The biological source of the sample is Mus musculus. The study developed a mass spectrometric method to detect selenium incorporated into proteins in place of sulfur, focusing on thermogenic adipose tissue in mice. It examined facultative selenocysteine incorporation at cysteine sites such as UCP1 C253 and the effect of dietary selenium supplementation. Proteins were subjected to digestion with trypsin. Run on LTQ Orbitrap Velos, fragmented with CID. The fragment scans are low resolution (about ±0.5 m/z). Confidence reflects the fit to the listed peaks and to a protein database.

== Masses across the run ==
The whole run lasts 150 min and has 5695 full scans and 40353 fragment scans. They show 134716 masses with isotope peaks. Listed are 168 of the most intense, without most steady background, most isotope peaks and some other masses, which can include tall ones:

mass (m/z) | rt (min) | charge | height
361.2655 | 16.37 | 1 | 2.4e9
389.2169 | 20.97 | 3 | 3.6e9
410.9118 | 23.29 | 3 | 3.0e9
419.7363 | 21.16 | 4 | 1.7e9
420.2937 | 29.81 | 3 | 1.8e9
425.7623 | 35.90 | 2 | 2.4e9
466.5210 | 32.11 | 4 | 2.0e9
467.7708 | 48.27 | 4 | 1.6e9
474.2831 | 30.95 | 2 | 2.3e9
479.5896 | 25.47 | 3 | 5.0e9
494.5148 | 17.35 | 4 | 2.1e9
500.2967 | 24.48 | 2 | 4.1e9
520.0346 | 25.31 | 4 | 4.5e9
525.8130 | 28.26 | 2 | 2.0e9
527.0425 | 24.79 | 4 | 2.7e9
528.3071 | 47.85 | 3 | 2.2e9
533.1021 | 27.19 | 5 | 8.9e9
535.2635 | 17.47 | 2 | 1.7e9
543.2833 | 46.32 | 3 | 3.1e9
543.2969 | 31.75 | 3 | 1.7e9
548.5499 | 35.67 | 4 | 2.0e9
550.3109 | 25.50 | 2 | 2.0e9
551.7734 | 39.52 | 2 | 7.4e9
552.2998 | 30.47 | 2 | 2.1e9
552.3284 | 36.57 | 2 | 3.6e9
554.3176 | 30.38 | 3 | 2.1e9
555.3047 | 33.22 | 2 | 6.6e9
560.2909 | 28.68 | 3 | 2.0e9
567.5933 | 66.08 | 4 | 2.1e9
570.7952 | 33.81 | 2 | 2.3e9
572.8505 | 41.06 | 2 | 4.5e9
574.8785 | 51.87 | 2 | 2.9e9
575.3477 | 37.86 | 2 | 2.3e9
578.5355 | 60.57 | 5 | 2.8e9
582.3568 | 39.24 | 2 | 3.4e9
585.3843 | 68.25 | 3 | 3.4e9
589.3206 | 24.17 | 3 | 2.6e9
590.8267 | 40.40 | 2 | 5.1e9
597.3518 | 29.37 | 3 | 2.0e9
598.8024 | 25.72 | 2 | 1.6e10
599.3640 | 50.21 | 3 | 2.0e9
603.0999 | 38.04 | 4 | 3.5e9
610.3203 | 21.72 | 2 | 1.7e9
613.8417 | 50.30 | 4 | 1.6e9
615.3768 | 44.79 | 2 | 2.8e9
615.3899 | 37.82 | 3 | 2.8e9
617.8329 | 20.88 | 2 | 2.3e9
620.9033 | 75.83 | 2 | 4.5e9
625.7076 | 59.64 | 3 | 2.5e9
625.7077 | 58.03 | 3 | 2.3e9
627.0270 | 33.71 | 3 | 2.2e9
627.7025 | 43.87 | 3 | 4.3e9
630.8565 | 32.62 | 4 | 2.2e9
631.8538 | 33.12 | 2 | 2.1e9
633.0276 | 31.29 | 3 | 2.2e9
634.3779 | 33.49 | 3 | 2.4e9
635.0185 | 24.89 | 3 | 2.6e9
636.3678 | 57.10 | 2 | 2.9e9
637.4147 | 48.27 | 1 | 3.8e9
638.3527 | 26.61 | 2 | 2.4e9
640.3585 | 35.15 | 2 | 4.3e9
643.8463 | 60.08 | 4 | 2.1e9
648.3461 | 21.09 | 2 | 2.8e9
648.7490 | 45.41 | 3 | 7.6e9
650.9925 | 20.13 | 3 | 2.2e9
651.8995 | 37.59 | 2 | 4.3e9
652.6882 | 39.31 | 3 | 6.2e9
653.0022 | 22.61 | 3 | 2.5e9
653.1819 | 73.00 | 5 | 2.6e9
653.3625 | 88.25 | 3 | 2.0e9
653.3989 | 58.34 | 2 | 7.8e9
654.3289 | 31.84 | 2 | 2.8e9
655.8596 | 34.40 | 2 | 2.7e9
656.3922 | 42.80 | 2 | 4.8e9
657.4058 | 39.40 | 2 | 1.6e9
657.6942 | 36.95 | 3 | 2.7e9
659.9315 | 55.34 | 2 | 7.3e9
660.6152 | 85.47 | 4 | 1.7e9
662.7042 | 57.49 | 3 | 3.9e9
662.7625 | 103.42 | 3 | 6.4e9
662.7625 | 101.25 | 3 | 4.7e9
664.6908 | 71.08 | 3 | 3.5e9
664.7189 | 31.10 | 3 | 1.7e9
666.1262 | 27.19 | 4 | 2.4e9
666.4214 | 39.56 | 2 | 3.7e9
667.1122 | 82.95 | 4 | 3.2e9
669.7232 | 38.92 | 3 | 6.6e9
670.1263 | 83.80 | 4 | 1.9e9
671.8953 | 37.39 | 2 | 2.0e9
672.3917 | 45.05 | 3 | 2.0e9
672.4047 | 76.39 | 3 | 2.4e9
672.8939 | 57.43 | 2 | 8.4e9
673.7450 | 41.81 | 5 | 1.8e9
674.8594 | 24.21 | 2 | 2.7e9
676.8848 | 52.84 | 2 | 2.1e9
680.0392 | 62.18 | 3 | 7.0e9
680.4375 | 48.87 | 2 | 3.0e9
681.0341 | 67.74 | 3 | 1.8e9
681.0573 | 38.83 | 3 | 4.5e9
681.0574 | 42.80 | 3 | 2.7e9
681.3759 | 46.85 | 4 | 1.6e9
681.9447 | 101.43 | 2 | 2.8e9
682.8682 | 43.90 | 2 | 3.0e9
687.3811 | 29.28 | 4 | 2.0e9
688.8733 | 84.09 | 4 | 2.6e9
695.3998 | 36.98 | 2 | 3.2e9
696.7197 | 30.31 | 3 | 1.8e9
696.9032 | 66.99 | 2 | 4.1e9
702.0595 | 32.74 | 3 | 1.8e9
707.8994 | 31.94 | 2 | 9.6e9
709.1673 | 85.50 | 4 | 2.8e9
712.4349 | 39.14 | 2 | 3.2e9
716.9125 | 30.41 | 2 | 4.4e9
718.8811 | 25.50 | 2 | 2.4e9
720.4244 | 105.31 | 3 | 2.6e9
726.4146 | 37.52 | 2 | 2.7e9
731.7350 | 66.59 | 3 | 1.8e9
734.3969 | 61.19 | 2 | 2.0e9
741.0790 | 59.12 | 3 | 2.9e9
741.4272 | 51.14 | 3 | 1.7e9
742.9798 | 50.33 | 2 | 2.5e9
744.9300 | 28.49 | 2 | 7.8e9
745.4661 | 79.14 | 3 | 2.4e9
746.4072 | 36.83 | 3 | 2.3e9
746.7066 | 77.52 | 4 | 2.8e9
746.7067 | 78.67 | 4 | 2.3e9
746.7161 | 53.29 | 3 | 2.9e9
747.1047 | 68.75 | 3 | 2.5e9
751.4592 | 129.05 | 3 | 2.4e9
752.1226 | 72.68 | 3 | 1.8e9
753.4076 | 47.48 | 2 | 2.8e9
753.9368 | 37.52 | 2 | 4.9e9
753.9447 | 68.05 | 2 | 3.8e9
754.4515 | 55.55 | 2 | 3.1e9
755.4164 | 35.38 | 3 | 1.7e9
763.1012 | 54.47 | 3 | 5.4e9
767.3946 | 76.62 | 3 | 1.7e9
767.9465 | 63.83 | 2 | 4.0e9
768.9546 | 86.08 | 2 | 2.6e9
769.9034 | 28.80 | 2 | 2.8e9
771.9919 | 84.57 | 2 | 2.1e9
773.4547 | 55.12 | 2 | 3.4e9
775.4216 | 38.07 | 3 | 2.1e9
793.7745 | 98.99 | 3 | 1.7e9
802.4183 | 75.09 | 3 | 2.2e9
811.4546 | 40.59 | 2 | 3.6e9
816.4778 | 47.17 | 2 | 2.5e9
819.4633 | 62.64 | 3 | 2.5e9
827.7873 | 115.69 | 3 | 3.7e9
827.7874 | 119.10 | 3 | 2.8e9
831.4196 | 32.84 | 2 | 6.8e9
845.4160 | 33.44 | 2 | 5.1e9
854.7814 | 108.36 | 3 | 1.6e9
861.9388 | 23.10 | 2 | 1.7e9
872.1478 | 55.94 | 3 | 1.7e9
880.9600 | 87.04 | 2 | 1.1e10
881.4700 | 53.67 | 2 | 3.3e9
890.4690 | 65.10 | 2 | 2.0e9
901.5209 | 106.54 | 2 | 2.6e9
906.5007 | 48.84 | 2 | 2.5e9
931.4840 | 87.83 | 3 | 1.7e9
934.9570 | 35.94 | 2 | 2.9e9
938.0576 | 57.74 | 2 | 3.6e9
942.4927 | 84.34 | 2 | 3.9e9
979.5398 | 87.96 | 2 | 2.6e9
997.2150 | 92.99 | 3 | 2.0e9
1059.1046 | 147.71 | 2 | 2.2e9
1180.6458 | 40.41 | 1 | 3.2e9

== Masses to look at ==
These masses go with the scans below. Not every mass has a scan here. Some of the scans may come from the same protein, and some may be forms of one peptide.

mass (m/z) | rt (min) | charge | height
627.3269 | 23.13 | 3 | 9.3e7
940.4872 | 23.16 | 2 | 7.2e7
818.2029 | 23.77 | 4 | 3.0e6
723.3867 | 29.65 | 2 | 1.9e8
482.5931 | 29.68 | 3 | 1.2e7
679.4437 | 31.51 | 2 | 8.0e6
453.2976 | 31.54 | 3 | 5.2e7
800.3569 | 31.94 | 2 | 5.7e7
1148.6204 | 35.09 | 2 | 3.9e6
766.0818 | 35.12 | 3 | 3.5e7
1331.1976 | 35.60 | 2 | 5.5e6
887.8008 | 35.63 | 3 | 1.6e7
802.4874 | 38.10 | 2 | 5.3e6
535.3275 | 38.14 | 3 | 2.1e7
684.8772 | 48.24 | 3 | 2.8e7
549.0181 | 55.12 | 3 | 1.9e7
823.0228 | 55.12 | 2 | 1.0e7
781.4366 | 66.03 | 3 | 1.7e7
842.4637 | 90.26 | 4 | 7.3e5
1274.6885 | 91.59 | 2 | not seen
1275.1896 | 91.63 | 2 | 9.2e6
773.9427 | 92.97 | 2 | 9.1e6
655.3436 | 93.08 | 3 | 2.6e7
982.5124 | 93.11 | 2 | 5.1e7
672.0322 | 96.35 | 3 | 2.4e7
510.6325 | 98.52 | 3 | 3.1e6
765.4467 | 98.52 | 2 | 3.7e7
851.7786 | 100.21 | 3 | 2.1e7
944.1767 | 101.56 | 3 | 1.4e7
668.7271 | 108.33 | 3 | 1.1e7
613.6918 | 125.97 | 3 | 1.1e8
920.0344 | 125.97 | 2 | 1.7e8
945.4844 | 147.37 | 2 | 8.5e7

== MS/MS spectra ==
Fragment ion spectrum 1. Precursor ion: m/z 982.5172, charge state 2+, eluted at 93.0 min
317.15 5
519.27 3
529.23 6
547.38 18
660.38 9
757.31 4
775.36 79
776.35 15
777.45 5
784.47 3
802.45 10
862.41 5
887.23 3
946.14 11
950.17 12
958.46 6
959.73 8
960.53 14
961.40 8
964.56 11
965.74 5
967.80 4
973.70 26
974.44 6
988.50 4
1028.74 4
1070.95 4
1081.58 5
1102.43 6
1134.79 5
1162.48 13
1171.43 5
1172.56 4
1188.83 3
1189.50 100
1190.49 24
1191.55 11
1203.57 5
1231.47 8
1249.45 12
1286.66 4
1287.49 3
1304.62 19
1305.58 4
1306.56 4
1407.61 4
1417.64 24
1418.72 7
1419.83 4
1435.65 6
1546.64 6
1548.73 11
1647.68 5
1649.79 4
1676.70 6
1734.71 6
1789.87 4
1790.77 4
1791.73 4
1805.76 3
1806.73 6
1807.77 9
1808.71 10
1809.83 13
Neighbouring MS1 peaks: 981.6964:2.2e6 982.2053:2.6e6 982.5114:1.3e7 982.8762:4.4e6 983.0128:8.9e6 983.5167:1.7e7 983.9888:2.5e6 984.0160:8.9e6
Hits: {"(tmt)-STELDSNWSWLQLR": "99%"}
Identified fragments: y6 802.45, y7 +W 988.50, y8 +N 1102.43, y9 +S 1189.50, y10 +D 1304.62, y12 +EL 1546.64, y13 +T 1647.68, b1 +(tmt)-S 317.15, b3 +TE 547.38, b4 +L 660.38, b5 +D 775.36, b6 +S 862.41, b8 +NW 1162.48, b9 +S 1249.45, b10 +W 1435.65, b11 +L 1548.73, b12 +Q 1676.70, b13 +L 1789.87, y6-H2O 784.47, y10-H2O 1286.66, b5-H2O 757.31, b7-H2O 958.46, b9-H2O 1231.47, a3 519.27, a10 1407.61, y11 or b10-H2O 1417.64, precursor-H2O^2 973.70, b5+i 776.35, y9+i 1190.49, y10+i 1305.58, b13+i 1790.77

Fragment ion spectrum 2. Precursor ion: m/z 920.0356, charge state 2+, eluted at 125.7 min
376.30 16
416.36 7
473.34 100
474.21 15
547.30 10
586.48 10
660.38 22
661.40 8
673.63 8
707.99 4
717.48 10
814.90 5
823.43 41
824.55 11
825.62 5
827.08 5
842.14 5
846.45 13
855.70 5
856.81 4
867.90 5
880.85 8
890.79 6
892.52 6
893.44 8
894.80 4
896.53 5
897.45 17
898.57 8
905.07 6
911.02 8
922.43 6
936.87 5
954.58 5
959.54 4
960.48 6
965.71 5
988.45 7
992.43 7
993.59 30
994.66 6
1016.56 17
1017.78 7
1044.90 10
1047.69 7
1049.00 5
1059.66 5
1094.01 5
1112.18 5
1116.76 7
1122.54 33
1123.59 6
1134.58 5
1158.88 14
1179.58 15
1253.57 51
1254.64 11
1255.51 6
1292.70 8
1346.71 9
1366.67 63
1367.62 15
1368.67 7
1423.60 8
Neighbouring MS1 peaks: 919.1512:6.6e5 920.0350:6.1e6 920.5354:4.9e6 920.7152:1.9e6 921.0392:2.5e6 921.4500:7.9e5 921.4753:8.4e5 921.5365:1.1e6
Hits: {"(tmt)-SVMLYVAEMIPK(tmt)": "99%"}
Identified fragments: y1 +K(tmt) 376.30, y2 +P 473.34, y3 +I 586.48, y4 +M 717.48, y5 +E 846.45, y7 +VA 1016.56, y8 +Y 1179.58, y9 +L 1292.70, b2 +(tmt)-SV 416.36, b3 +M 547.30, b4 +L 660.38, b5 +Y 823.43, b6 +V 922.43, b7 +A 993.59, b8 +E 1122.54, b9 +M 1253.57, b10 +I 1366.67, precursor-H2O^2 911.02, y2+i 474.21, b4+i 661.40, b5+i 824.55, b7+i 994.66, b8+i 1123.59, b9+i 1254.64, b10+i 1367.62

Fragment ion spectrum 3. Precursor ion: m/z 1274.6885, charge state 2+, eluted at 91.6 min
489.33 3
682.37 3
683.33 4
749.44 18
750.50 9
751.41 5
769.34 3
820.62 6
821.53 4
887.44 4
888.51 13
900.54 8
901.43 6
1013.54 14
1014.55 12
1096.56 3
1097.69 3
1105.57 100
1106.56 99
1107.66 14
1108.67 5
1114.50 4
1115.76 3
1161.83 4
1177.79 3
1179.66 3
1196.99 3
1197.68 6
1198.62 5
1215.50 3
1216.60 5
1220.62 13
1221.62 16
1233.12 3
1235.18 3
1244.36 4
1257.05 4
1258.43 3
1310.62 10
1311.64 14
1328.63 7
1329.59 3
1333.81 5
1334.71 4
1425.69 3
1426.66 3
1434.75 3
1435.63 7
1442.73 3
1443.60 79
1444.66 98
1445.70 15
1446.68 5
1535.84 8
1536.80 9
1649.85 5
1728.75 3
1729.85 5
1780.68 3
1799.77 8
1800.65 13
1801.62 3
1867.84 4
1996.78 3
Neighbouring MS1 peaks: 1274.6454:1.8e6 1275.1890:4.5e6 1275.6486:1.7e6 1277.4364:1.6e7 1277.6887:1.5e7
Hits: {"(tmt)-HSVESMITTLDPGMAPYIK(tmt)": "99%"}
Identified fragments: y2 +IK(tmt) 489.33, y4 +PY 749.44, y5 +A 820.62, y8 +PGM 1105.57, y9 +D 1220.62, y10 +L 1333.81, y11 +T 1434.75, y12 +T 1535.84, b4 682.37, b5 +S 769.34, b7 +MI 1013.54, b8 +T 1114.50, b9 +T 1215.50, b10 +L 1328.63, b11 +D 1443.60, b14 +PGM 1728.75, b15 +A 1799.77, b8-H2O 1096.56, b9-H2O 1197.68, b10-H2O 1310.62, b10-NH3 1311.64, b11-H2O 1425.69, b11-NH3 1426.66, b6 or b15^2 900.54, y4+i 750.50, y5+i 821.53, b9-H2O+i 1198.62, b10+i 1329.59, y10+i 1334.71, y12+i 1536.80

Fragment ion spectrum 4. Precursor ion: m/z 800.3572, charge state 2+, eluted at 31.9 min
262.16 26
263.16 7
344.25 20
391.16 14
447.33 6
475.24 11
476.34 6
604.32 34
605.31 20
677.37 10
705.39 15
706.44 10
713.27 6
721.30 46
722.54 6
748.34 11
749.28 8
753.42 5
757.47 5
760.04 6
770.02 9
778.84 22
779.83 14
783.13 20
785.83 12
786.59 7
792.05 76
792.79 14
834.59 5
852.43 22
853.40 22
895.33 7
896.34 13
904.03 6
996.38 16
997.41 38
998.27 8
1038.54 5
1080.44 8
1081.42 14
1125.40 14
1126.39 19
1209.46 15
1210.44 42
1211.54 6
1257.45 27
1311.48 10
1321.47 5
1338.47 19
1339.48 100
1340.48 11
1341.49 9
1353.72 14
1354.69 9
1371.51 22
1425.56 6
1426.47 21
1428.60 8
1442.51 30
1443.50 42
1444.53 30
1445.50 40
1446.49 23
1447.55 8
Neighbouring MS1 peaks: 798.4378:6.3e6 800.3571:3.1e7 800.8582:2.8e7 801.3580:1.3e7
Hits: {"(tmt)-NMETFC(nem)EESR": "99%"}
Identified fragments: y2 +SR 262.16, y3 +E 391.16, y5 +C(nem)E 748.34, y6 +F 895.33, y7 +T 996.38, y8 +E 1125.40, b1 +(tmt)-N 344.25, b2 +M 475.24, b3 +E 604.32, b4 +T 705.39, b5 +F 852.43, b6 +C(nem) 1080.44, b7 +E 1209.46, b8 +E 1338.47, b9 +S 1425.56, b8-NH3 1321.47, a2 447.33, a4 677.37

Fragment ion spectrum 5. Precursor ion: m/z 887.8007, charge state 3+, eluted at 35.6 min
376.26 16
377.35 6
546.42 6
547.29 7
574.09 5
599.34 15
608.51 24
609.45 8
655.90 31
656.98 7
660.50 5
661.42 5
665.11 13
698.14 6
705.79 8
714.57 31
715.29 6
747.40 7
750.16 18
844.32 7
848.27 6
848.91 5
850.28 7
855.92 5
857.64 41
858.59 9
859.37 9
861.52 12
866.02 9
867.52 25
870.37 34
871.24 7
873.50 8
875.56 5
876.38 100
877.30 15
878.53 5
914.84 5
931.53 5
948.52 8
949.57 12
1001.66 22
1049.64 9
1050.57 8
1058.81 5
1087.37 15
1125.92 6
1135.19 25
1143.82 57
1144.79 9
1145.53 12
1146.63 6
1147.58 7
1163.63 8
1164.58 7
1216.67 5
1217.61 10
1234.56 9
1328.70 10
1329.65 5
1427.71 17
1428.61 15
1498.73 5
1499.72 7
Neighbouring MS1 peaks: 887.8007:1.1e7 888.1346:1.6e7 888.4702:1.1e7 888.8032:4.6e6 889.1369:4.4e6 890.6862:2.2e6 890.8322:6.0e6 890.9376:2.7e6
Hits: {"(tmt)-APDQEETNTLVANTSNSNGLK(tmt)": "99%"}
Identified fragments: y1 +K(tmt) 376.26, y3 +GL 546.42, y4 +N 660.50, y5 +S 747.40, y6 +N 861.52, y7 +S 948.52, y8 +T 1049.64, y9 +N 1163.63, y10 +A 1234.56, b9^2 608.51, b10 +L 1328.70, b10^2 665.11, b11 +V 1427.71, b11^2 714.57, b12 +A 1498.73, b12^2 750.16, b14^2 +NT 857.64, b17^2 +SNS 1001.66, b19^2 +NG 1087.37, b20^2 +L 1143.82, y7-NH3 931.53, y9-H2O 1145.53, y10-H2O 1216.67, y10-NH3 1217.61, b10-H2O^2 655.90, y9+i 1164.58, b10+i 1329.65, b11+i 1428.61

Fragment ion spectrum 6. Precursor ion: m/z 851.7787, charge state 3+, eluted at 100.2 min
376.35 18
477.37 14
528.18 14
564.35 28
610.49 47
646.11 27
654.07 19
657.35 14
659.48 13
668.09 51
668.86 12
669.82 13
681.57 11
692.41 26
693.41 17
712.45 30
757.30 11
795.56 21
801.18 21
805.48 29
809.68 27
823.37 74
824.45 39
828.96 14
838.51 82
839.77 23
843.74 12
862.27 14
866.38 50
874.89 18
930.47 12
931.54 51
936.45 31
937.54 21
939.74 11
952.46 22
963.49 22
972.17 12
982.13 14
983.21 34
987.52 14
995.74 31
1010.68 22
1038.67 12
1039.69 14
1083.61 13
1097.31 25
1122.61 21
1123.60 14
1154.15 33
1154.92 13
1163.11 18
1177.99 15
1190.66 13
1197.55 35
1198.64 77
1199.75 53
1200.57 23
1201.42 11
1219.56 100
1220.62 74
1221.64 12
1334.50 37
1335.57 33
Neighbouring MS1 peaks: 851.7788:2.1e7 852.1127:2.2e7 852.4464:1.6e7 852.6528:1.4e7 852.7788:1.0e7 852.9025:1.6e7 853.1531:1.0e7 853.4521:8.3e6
Hits: {"(tmt)-MTITEFMNHPWIMQSTK(tmt)": "99%"}
Identified fragments: y1 +K(tmt) 376.35, y2 +T 477.37, y3 +S 564.35, y4 +Q 692.41, y5 +M 823.37, y6 +I 936.45, y7 +W 1122.61, y8 +P 1219.56, y8^2 610.49, y12^2 874.89, y13^2 +E 939.74, y16^2 +TIT 1097.31, b5 805.48, b6 +F 952.46, b7 +M 1083.61, b8 +N 1197.55, b9 +H 1334.50, b9^2 668.09, b11^2 +PW 809.68, b12^2 +I 866.38, b13^2 +M 931.54, b14^2 +Q 995.74, y9-H2O^2 669.82, y5+i 824.45, y6+i 937.54, y7+i 1123.60, y8+i 1220.62, b9+i 1335.57

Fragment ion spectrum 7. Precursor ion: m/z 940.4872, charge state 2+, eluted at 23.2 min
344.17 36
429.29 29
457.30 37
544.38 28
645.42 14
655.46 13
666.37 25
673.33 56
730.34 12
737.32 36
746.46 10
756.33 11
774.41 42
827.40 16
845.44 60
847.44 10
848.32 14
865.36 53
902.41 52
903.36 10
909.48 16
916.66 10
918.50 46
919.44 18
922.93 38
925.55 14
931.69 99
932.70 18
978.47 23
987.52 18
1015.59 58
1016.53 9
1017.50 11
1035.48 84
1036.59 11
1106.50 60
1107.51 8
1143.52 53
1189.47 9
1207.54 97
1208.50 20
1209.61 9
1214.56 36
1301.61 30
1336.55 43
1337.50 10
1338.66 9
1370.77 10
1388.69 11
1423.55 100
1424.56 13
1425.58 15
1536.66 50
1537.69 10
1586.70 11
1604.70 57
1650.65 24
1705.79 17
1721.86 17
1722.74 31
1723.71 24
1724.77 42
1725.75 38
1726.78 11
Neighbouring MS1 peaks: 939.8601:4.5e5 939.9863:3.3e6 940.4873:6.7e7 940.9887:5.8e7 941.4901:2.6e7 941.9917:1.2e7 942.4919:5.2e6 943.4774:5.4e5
Hits: {"(tmt)-NLSETAGLQASSSETR": "99%"}
Identified fragments: y6 666.37, y7 +A 737.32, y8 +Q 865.36, y9 +L 978.47, y10 +G 1035.48, y11 +A 1106.50, y12 +T 1207.54, y13 +E 1336.55, y14 +S 1423.55, y15 +L 1536.66, b1 +(tmt)-N 344.17, b2 +L 457.30, b3 +S 544.38, b4 +E 673.33, b5 +T 774.41, b6 +A 845.44, b7 +G 902.41, b8 +L 1015.59, b9 +Q 1143.52, b10 +A 1214.56, b11 +S 1301.61, b12 +S 1388.69, b14 +SE 1604.70, b15 +T 1705.79, y8-H2O 847.44, y8-NH3 848.32, y10-H2O 1017.50, y12-H2O 1189.47, b4-H2O 655.46, b5-H2O 756.33, b6-H2O 827.40, b14-H2O 1586.70, a2 429.29, a4 645.42, a5 746.46, a8 987.52, precursor-H2O^2 931.69, b7+i 903.36, b8+i 1016.53, y10+i 1036.59, y11+i 1107.51, y12+i 1208.50, y13+i 1337.50, y14+i 1424.56, y15+i 1537.69

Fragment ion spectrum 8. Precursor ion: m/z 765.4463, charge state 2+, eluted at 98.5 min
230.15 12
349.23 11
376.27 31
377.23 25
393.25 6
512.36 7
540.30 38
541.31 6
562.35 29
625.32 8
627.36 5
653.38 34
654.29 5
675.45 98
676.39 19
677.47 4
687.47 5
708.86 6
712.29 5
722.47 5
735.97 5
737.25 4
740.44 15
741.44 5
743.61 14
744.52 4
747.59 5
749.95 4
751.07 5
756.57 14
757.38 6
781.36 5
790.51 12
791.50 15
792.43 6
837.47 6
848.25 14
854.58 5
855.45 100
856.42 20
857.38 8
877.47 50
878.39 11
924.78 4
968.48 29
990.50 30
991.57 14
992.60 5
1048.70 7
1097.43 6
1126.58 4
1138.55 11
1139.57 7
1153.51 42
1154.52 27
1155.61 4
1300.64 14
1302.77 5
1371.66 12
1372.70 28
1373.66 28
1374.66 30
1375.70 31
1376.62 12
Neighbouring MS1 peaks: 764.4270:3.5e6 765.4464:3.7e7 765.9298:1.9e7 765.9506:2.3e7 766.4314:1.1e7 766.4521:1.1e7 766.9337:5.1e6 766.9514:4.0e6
Hits: {"(tmt)-FYISDLWK(tmt)": "99%"}
Identified fragments: y1 +K(tmt) 376.27, y2 +W 562.35, y3 +L 675.45, y4 +D 790.51, y5 +S 877.47, y6 +I 990.50, y7 +Y 1153.51, b1 +(tmt)-F 377.23, b2 +Y 540.30, b3 +I 653.38, b4 +S 740.44, b5 +D 855.45, b6 +L 968.48, b4-H2O 722.47, b5-H2O 837.47, a1 349.23, a2 512.36, a3 625.32, a7 1126.58, precursor-H2O^2 756.57, b2+i 541.31, b3+i 654.29, y3+i 676.39, b4+i 741.44, b5+i 856.42, y5+i 878.39, y6+i 991.57

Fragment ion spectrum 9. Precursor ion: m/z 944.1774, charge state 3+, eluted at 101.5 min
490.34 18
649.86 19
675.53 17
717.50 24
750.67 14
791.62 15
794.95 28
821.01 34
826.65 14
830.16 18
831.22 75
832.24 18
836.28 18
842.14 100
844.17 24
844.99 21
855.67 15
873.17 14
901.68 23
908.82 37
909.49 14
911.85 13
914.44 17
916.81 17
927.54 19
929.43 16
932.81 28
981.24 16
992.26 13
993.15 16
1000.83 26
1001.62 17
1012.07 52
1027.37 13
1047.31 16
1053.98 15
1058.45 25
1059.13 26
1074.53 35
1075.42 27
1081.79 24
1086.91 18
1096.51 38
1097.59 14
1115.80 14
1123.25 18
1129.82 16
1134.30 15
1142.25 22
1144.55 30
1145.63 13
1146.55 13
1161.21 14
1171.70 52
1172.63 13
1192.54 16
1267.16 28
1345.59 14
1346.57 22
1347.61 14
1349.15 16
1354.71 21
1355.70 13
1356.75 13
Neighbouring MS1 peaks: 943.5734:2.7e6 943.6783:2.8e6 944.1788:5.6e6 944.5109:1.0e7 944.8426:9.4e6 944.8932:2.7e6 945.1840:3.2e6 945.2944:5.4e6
Hits: {"(tmt)-TC(nem)SVESLSAINQVEALNNLNK(tmt)": "90%"}
Identified fragments: y2 +NK(tmt) 490.34, y4 +NL 717.50, y5 +N 831.22, y8 +EAL 1144.55, b7 1074.53, b10 +SAI 1345.59, b13^2 +NQV 844.17, b14^2 +E 908.82, y5+i 832.24, b7+i 1075.42, y8+i 1145.63

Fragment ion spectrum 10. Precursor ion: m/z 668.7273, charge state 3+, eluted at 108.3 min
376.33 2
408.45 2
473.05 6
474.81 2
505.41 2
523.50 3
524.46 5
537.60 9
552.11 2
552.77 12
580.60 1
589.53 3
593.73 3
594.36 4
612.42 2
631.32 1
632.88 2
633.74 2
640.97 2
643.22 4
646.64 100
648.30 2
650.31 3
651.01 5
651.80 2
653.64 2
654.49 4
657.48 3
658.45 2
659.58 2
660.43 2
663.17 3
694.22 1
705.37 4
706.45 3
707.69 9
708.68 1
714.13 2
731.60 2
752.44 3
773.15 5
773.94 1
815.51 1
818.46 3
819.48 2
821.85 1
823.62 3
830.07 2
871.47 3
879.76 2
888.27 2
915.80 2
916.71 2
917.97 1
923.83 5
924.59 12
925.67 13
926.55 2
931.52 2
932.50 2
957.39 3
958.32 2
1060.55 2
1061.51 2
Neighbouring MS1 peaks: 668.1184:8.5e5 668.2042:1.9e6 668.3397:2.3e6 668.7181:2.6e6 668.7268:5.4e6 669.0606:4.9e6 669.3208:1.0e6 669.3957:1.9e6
Hits: {"(tmt)-EK(tmt)VEEILNMLTAR": "99%"}
Identified fragments: y6 705.37, y7 +L 818.46, y8 +I 931.52, y12^2 823.62, b5^2 537.60, b7^2 +IL 650.31, b8^2 +N 707.69, b9^2 +M 773.15, b12^2 +LTA 915.80, y7+i 819.48

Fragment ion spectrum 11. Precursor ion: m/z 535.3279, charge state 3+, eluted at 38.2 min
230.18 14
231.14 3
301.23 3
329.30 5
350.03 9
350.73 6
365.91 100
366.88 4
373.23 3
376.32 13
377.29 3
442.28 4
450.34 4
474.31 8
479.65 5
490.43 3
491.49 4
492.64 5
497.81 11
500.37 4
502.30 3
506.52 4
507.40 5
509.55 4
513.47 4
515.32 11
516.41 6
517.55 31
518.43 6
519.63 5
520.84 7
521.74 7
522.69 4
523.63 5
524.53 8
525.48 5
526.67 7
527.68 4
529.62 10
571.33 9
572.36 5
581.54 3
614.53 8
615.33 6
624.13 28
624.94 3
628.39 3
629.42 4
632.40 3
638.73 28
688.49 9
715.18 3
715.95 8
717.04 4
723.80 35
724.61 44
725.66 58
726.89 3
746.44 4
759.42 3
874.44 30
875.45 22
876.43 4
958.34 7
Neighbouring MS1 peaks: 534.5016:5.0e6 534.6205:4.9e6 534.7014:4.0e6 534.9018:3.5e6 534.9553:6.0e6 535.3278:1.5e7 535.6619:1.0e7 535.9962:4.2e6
Hits: {"(tmt)-VLEGMDVVRK(tmt)": "99%"}
Identified fragments: y1 +K(tmt) 376.32, y4^2 +VVR 365.91, y7^2 +GMD 517.55, y9^2 +LE 638.73, b1 +(tmt)-V 329.30, b2 +L 442.28, b3 +E 571.33, b4 +G 628.39, b5 +M 759.42, b6 +D 874.44, y2-NH3 515.32, a1 301.23, y3-NH3 or b9^2 614.53, precursor-H2O^3 529.62, y1+i 377.29, b3+i 572.36

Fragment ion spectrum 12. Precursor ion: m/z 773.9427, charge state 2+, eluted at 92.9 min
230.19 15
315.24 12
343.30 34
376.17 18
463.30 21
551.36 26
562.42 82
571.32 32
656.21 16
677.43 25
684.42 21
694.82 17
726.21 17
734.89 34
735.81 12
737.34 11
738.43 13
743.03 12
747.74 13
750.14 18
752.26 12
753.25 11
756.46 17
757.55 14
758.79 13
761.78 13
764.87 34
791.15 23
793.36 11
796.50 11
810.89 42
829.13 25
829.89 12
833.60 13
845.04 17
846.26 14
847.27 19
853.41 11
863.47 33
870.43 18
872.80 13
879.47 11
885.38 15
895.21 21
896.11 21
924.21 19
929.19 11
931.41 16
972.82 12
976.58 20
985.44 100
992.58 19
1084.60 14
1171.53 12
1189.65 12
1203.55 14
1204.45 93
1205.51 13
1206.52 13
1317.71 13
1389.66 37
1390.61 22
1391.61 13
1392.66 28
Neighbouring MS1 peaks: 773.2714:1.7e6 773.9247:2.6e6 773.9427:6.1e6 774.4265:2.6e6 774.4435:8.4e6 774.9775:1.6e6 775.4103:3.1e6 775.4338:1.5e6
Hits: {"(tmt)-IC(nem)IWDVSK(tmt)": "99%"}
Identified fragments: y1 +K(tmt) 376.17, y2 +S 463.30, y3 +V 562.42, y4 +D 677.43, y5 +W 863.47, y6 +I 976.58, y7 +C(nem) 1204.45, b1 +(tmt)-I 343.30, b2 +C(nem) 571.32, b3 +I 684.42, b4 +W 870.43, b5 +D 985.44, b6 +V 1084.60, b7 +S 1171.53, a1 315.24, precursor-H2O^2 764.87, y7+i 1205.51

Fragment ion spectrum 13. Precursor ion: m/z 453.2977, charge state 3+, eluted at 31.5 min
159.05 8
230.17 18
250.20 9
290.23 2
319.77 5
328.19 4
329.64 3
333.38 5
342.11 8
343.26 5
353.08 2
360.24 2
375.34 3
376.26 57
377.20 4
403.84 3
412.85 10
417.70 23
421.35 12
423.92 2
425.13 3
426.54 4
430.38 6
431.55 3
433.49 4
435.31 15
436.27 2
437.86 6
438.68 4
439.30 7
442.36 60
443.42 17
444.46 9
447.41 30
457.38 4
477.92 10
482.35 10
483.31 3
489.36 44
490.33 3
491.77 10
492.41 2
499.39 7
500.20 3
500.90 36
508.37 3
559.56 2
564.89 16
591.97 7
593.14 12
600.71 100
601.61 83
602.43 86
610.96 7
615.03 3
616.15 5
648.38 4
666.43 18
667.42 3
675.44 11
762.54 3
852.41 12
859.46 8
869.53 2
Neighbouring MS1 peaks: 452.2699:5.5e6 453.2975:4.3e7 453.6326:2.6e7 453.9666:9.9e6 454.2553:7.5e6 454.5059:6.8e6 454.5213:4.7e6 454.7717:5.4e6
Hits: {"(tmt)-LRPSWIK(tmt)": "99%"}
Identified fragments: y1 +K(tmt) 376.26, y2 +I 489.36, y3 +W 675.44, y4 +S 762.54, y5 +P 859.46, y5^2 430.38, y6^2 +R 508.37, b2 +(tmt)-LR 499.39, b2^2 250.20, b5 +PSW 869.53, b5^2 435.31, b6^2 +I 491.77, y5-H2O^2 421.35, b2-NH3 482.35, b4-NH3 666.43, precursor-H2O^3 447.41, W immonium 159.05, y1+i 377.20, b2-NH3+i 483.31, y2+i 490.33, b2+i 500.20, b4-NH3+i 667.42

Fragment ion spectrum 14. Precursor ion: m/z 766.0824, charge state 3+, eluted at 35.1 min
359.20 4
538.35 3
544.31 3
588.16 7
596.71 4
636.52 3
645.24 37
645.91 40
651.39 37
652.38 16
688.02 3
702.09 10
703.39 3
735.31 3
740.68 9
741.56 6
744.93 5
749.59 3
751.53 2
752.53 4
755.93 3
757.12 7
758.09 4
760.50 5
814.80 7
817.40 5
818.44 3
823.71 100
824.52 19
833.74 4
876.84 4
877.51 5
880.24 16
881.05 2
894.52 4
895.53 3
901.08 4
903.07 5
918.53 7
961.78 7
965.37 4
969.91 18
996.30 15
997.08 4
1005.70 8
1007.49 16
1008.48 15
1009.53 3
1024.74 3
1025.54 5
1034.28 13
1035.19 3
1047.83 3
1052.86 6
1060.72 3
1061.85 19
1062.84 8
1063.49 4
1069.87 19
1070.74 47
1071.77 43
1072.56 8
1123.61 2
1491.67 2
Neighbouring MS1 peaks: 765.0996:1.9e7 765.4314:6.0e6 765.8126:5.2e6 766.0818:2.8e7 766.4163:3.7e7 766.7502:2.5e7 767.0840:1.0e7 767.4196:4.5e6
Hits: {"(tmt)-EGQSGEK(tmt)DIQDIYSIR": "99%"}
Identified fragments: y4 538.35, y5 +I 651.39, y7 +QD 894.52, y8 +I 1007.49, y10^2 +K(tmt)D 740.68, y12^2 +GE 833.74, y15^2 +GQS 969.91, b1 +(tmt)-E 359.20, b3 +GQ 544.31, b6 +SGE 817.40, b8^2 +K(tmt)D 645.24, b9^2 +I 702.09, b11^2 +QD 823.71, b12^2 +I 880.24, b13^2 +Y 961.78, b15^2 +SI 1061.85, b14-H2O^2 996.30, y5+i 652.38, b6+i 818.44

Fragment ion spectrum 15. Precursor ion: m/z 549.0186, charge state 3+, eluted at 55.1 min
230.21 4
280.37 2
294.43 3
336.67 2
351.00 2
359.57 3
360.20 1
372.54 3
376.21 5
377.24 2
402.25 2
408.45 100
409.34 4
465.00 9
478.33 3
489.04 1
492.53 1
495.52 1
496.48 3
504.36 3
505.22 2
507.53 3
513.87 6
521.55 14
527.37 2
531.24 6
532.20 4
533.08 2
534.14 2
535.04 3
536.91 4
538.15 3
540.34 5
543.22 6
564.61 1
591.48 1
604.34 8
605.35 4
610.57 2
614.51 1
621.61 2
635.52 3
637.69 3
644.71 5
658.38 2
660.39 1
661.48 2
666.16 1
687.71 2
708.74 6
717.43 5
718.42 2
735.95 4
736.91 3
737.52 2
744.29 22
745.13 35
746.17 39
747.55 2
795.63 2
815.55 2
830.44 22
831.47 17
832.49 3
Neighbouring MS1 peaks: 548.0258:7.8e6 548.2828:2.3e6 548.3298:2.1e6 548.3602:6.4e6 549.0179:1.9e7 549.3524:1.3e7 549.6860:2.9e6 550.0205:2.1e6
Hits: {"(tmt)-K(tmt)LDLLC(nem)K(tmt)": "99%"}
Identified fragments: y1 +K(tmt) 376.21, y2 +C(nem) 604.34, y3 +L 717.43, y4 +L 830.44, b3 +(tmt)-K(tmt)LD 815.55, b3^2 408.45, b4^2 +L 465.00, b5^2 +L 521.55, b6^2 +C(nem) 635.52, y1+i 377.24, y3+i 718.42

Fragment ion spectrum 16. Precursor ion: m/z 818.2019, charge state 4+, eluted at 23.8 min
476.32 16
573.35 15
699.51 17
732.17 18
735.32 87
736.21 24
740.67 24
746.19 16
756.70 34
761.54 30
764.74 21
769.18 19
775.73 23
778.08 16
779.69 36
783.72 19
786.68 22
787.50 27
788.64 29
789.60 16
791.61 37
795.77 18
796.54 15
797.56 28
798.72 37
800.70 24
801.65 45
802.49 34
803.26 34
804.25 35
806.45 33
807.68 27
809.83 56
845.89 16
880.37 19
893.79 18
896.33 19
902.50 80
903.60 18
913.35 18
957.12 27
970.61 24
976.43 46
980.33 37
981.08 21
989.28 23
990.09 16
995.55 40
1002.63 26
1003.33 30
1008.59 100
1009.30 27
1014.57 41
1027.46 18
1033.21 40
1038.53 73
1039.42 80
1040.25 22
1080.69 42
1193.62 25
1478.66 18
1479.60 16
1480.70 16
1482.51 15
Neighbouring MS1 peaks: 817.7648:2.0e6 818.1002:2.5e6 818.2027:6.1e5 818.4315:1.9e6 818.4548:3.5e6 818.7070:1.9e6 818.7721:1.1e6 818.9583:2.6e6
Hits: {"(tmt)-DEVDGGPAGPPGGAAK(tmt)TRRPDNTAFK(tmt) selected as M+1": "60%", "anything else": "40%"}
Identified fragments: b3 +(tmt)-DEV 573.35, b8 970.61, b9 +G 1027.46, a11 1193.62

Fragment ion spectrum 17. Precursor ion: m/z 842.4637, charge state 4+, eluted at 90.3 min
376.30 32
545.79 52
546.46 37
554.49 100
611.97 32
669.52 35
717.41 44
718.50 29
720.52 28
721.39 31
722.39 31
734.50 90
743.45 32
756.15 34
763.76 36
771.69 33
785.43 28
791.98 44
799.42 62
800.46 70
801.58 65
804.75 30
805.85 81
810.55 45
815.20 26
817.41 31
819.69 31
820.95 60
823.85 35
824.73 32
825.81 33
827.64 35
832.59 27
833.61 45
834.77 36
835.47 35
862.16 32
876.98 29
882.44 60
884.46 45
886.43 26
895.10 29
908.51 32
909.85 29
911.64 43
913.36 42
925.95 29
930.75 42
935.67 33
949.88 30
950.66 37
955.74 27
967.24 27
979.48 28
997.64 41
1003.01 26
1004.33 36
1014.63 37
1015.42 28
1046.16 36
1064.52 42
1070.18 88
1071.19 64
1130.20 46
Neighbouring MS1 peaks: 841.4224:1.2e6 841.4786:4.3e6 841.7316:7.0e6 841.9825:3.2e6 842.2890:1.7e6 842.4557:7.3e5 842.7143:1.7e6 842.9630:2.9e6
Hits: {"(tmt)-K(tmt)LQFDTFEMVSEDDDGK(tmt)LGFK(tmt) selected as M+1": "80%", "anything else": "20%"}
Identified fragments: y1 +K(tmt) 376.30, y12^2 884.46, y13^2 +M 949.88, y14^2 +E 1014.63, b15^2 1130.20

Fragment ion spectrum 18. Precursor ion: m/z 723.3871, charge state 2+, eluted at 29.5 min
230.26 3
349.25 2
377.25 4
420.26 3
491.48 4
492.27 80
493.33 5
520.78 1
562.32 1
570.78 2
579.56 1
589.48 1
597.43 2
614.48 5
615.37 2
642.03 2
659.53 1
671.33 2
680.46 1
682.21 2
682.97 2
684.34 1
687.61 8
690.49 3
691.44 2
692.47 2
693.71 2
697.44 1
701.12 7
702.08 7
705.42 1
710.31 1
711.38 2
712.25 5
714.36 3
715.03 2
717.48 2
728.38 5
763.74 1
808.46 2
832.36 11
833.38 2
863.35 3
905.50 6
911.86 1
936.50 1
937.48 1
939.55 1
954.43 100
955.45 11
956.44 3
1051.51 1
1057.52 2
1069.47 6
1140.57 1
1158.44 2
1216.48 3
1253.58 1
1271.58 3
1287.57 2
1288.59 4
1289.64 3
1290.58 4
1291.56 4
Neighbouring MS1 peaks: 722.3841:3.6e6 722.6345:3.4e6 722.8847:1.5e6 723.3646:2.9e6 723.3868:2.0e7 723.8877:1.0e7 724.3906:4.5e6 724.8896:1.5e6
Hits: {"(tmt)-FDPENPQTLR": "99%"}
Identified fragments: y6 728.38, y8 +PE 954.43, y9 +D 1069.47, b1 +(tmt)-F 377.25, b2 +D 492.27, b5 +PEN 832.36, b7 +PQ 1057.52, b9 +TL 1271.58, y6-NH3 711.38, y7-H2O^2 420.26, precursor-H2O^2 714.36, b2+i 493.33, b5+i 833.38, y8+i 955.45

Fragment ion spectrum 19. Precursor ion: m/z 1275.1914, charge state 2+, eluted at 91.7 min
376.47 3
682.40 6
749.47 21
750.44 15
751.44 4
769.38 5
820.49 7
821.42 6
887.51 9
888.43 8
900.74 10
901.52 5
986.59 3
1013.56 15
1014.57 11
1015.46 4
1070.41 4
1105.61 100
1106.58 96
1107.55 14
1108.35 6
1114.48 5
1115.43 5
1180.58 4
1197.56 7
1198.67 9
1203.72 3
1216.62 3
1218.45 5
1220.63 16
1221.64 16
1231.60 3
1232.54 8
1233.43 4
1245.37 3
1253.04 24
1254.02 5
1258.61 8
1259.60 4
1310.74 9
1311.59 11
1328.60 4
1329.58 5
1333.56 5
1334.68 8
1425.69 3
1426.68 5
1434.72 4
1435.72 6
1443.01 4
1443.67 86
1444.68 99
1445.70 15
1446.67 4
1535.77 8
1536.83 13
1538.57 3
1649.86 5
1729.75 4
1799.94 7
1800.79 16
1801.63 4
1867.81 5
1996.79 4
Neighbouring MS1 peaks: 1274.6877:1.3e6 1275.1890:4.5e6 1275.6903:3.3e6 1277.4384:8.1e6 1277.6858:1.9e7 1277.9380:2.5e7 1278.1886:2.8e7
Hits: {"(tmt)-HSVESMITTLDPGMAPYIK(tmt) selected as M+1": "99%"}
Identified fragments: y4 749.47, y5 +A 820.49, y8 +PGM 1105.61, y9 +D 1220.63, y11 +TL 1434.72, y12 +T 1535.77, b4 682.40, b5 +S 769.38, b7 +MI 1013.56, b8 +T 1114.48, b10 +TL 1328.60, b11 +D 1443.67, b15 1799.94, b15^2 900.74, y9-NH3 1203.72, b9-H2O 1197.56, b10-H2O 1310.74, b11-H2O 1425.69, b11-NH3 1426.68, b7+i 1014.57

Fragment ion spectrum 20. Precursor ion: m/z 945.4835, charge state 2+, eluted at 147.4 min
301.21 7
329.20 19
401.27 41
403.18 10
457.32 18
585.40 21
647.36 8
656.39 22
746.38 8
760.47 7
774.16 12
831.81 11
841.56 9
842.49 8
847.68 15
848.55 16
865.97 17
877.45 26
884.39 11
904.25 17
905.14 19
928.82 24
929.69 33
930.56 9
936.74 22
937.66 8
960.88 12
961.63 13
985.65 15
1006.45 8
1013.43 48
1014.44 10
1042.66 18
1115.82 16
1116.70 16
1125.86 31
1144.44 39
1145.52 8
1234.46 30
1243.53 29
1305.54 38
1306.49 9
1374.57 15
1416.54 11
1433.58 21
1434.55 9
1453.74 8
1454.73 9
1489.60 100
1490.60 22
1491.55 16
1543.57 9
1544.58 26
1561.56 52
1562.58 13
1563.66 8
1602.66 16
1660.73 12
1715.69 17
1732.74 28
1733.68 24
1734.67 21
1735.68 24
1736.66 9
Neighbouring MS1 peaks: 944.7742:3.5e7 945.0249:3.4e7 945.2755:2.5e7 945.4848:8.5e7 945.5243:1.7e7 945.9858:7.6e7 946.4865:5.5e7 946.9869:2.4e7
Hits: {"(tmt)-VQQAC(nem)EMVMDILR": "99%"}
Identified fragments: y3 +ILR 401.27, y5 +MD 647.36, y6 +V 746.38, y7 +M 877.45, y8 +E 1006.45, y9 +C(nem) 1234.46, y10 +A 1305.54, y11 +Q 1433.58, y12 +Q 1561.56, b1 +(tmt)-V 329.20, b2 +Q 457.32, b3 +Q 585.40, b4 +A 656.39, b5 +C(nem) 884.39, b6 +E 1013.43, b7 +M 1144.44, b8 +V 1243.53, b9 +M 1374.57, b10 +D 1489.60, b11 +I 1602.66, b12 +L 1715.69, y11-NH3 1416.54, y12-NH3 1544.58, a1 301.21, precursor-H2O^2 936.74, b6+i 1014.44, b7+i 1145.52, y10+i 1306.49, y11+i 1434.55, b10+i 1490.60, y12+i 1562.58

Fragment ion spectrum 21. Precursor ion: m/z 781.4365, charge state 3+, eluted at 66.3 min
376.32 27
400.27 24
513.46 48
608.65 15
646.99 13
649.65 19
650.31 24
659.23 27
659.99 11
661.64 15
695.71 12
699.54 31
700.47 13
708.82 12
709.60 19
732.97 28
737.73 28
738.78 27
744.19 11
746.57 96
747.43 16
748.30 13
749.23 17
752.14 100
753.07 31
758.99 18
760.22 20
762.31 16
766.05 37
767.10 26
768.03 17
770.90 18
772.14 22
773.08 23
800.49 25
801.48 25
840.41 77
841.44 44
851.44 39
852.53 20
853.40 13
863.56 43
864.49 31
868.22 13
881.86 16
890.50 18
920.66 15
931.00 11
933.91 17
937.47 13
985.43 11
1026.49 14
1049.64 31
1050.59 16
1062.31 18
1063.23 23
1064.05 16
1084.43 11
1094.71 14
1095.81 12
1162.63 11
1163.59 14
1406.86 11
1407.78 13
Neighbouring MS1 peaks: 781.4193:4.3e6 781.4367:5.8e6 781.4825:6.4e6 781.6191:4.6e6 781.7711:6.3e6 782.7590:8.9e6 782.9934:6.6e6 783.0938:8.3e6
Hits: {"(tmt)-HGAISGVPPASLWPTPEQLR": "90%"}
Identified fragments: y7 840.41, y8 +W 1026.49, y13^2 746.57, y16^2 +SGV 868.22, b7 851.44, b12^2 659.23, b13^2 +W 752.14, b14^2 +P 800.49, b19^2 1084.43, b16-H2O^2 890.50, y7+i 841.44, b7+i 852.53

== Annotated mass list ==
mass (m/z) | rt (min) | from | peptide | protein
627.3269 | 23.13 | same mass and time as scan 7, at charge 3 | (tmt)-NLSETAGLQASSSETR | Atpsckmt
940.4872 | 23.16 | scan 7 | (tmt)-NLSETAGLQASSSETR | Atpsckmt
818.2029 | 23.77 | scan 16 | (tmt)-DEVDGGPAGPPGGAAK(tmt)TRRPDNTAFK(tmt) selected as M+1 (uncertain) | Tmem30a, if the peptide is right
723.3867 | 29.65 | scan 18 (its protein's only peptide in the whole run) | (tmt)-FDPENPQTLR | Rbpms2 (rests on one peptide)
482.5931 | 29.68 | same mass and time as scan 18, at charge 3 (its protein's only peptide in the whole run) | (tmt)-FDPENPQTLR | Rbpms2 (rests on one peptide)
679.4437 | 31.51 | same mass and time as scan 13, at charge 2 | (tmt)-LRPSWIK(tmt) | Focad
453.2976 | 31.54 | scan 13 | (tmt)-LRPSWIK(tmt) | Focad
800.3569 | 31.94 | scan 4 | (tmt)-NMETFC(nem)EESR | Lars1
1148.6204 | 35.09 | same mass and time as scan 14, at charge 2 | (tmt)-EGQSGEK(tmt)DIQDIYSIR | Focad
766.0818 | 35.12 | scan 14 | (tmt)-EGQSGEK(tmt)DIQDIYSIR | Focad
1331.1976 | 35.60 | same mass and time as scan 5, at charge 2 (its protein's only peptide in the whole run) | (tmt)-APDQEETNTLVANTSNSNGLK(tmt) | Slc30a1 (rests on one peptide)
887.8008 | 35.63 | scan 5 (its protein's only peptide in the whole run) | (tmt)-APDQEETNTLVANTSNSNGLK(tmt) | Slc30a1 (rests on one peptide)
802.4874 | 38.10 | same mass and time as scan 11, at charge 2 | (tmt)-VLEGMDVVRK(tmt) | Ppib
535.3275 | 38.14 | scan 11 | (tmt)-VLEGMDVVRK(tmt) | Ppib
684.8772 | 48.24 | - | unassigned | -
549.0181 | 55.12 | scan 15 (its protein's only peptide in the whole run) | (tmt)-K(tmt)LDLLC(nem)K(tmt) | Wdr41 (rests on one peptide)
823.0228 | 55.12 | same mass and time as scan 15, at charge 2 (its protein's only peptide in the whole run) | (tmt)-K(tmt)LDLLC(nem)K(tmt) | Wdr41 (rests on one peptide)
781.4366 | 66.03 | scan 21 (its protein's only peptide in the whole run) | (tmt)-HGAISGVPPASLWPTPEQLR | Gadd45gip1 (rests on one peptide)
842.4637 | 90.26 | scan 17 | (tmt)-K(tmt)LQFDTFEMVSEDDDGK(tmt)LGFK(tmt) selected as M+1 (uncertain) | Birc6, if the peptide is right
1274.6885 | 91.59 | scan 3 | (tmt)-HSVESMITTLDPGMAPYIK(tmt) | Prrc1
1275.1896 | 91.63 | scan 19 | (tmt)-HSVESMITTLDPGMAPYIK(tmt) selected as M+1 | Prrc1
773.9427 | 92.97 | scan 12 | (tmt)-IC(nem)IWDVSK(tmt) | Birc6
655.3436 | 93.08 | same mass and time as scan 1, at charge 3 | (tmt)-STELDSNWSWLQLR | Arfgap2
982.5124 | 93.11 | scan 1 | (tmt)-STELDSNWSWLQLR | Arfgap2
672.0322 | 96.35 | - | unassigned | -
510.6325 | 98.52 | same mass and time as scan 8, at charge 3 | (tmt)-FYISDLWK(tmt) | Atpsckmt
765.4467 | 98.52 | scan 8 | (tmt)-FYISDLWK(tmt) | Atpsckmt
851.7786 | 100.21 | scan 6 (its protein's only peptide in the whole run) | (tmt)-MTITEFMNHPWIMQSTK(tmt) | Mapkapk2 (rests on one peptide)
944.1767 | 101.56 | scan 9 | (tmt)-TC(nem)SVESLSAINQVEALNNLNK(tmt) | Birc6
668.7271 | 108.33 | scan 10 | (tmt)-EK(tmt)VEEILNMLTAR | Focad
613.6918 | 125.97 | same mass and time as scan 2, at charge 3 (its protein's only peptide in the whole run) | (tmt)-SVMLYVAEMIPK(tmt) | Srp19 (rests on one peptide)
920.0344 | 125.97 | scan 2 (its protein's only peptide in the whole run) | (tmt)-SVMLYVAEMIPK(tmt) | Srp19 (rests on one peptide)
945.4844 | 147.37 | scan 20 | (tmt)-VQQAC(nem)EMVMDILR | Khsrp

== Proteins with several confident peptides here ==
- Scans 7 and 8: 2 peptides of ATP synthase subunit C lysine N-methyltransferase (Atpsckmt, Q9D1Z3). These scans cover residues 136-143 and 225-240 of its 247 residues.
- Scans 9 and 12: 2 peptides of Dual E2 ubiquitin-conjugating enzyme/E3 ubiquitin-protein ligase BIRC6 (Birc6, O88738). These scans cover residues 412-419 and 754-774 of its 4882 residues. Scan 17 may belong here too.
- Scans 10, 13 and 14: 3 peptides of Focadhesin (Focad, A2AKG8). These scans cover residues 116-131, 1057-1069 and 1252-1258 of its 1798 residues.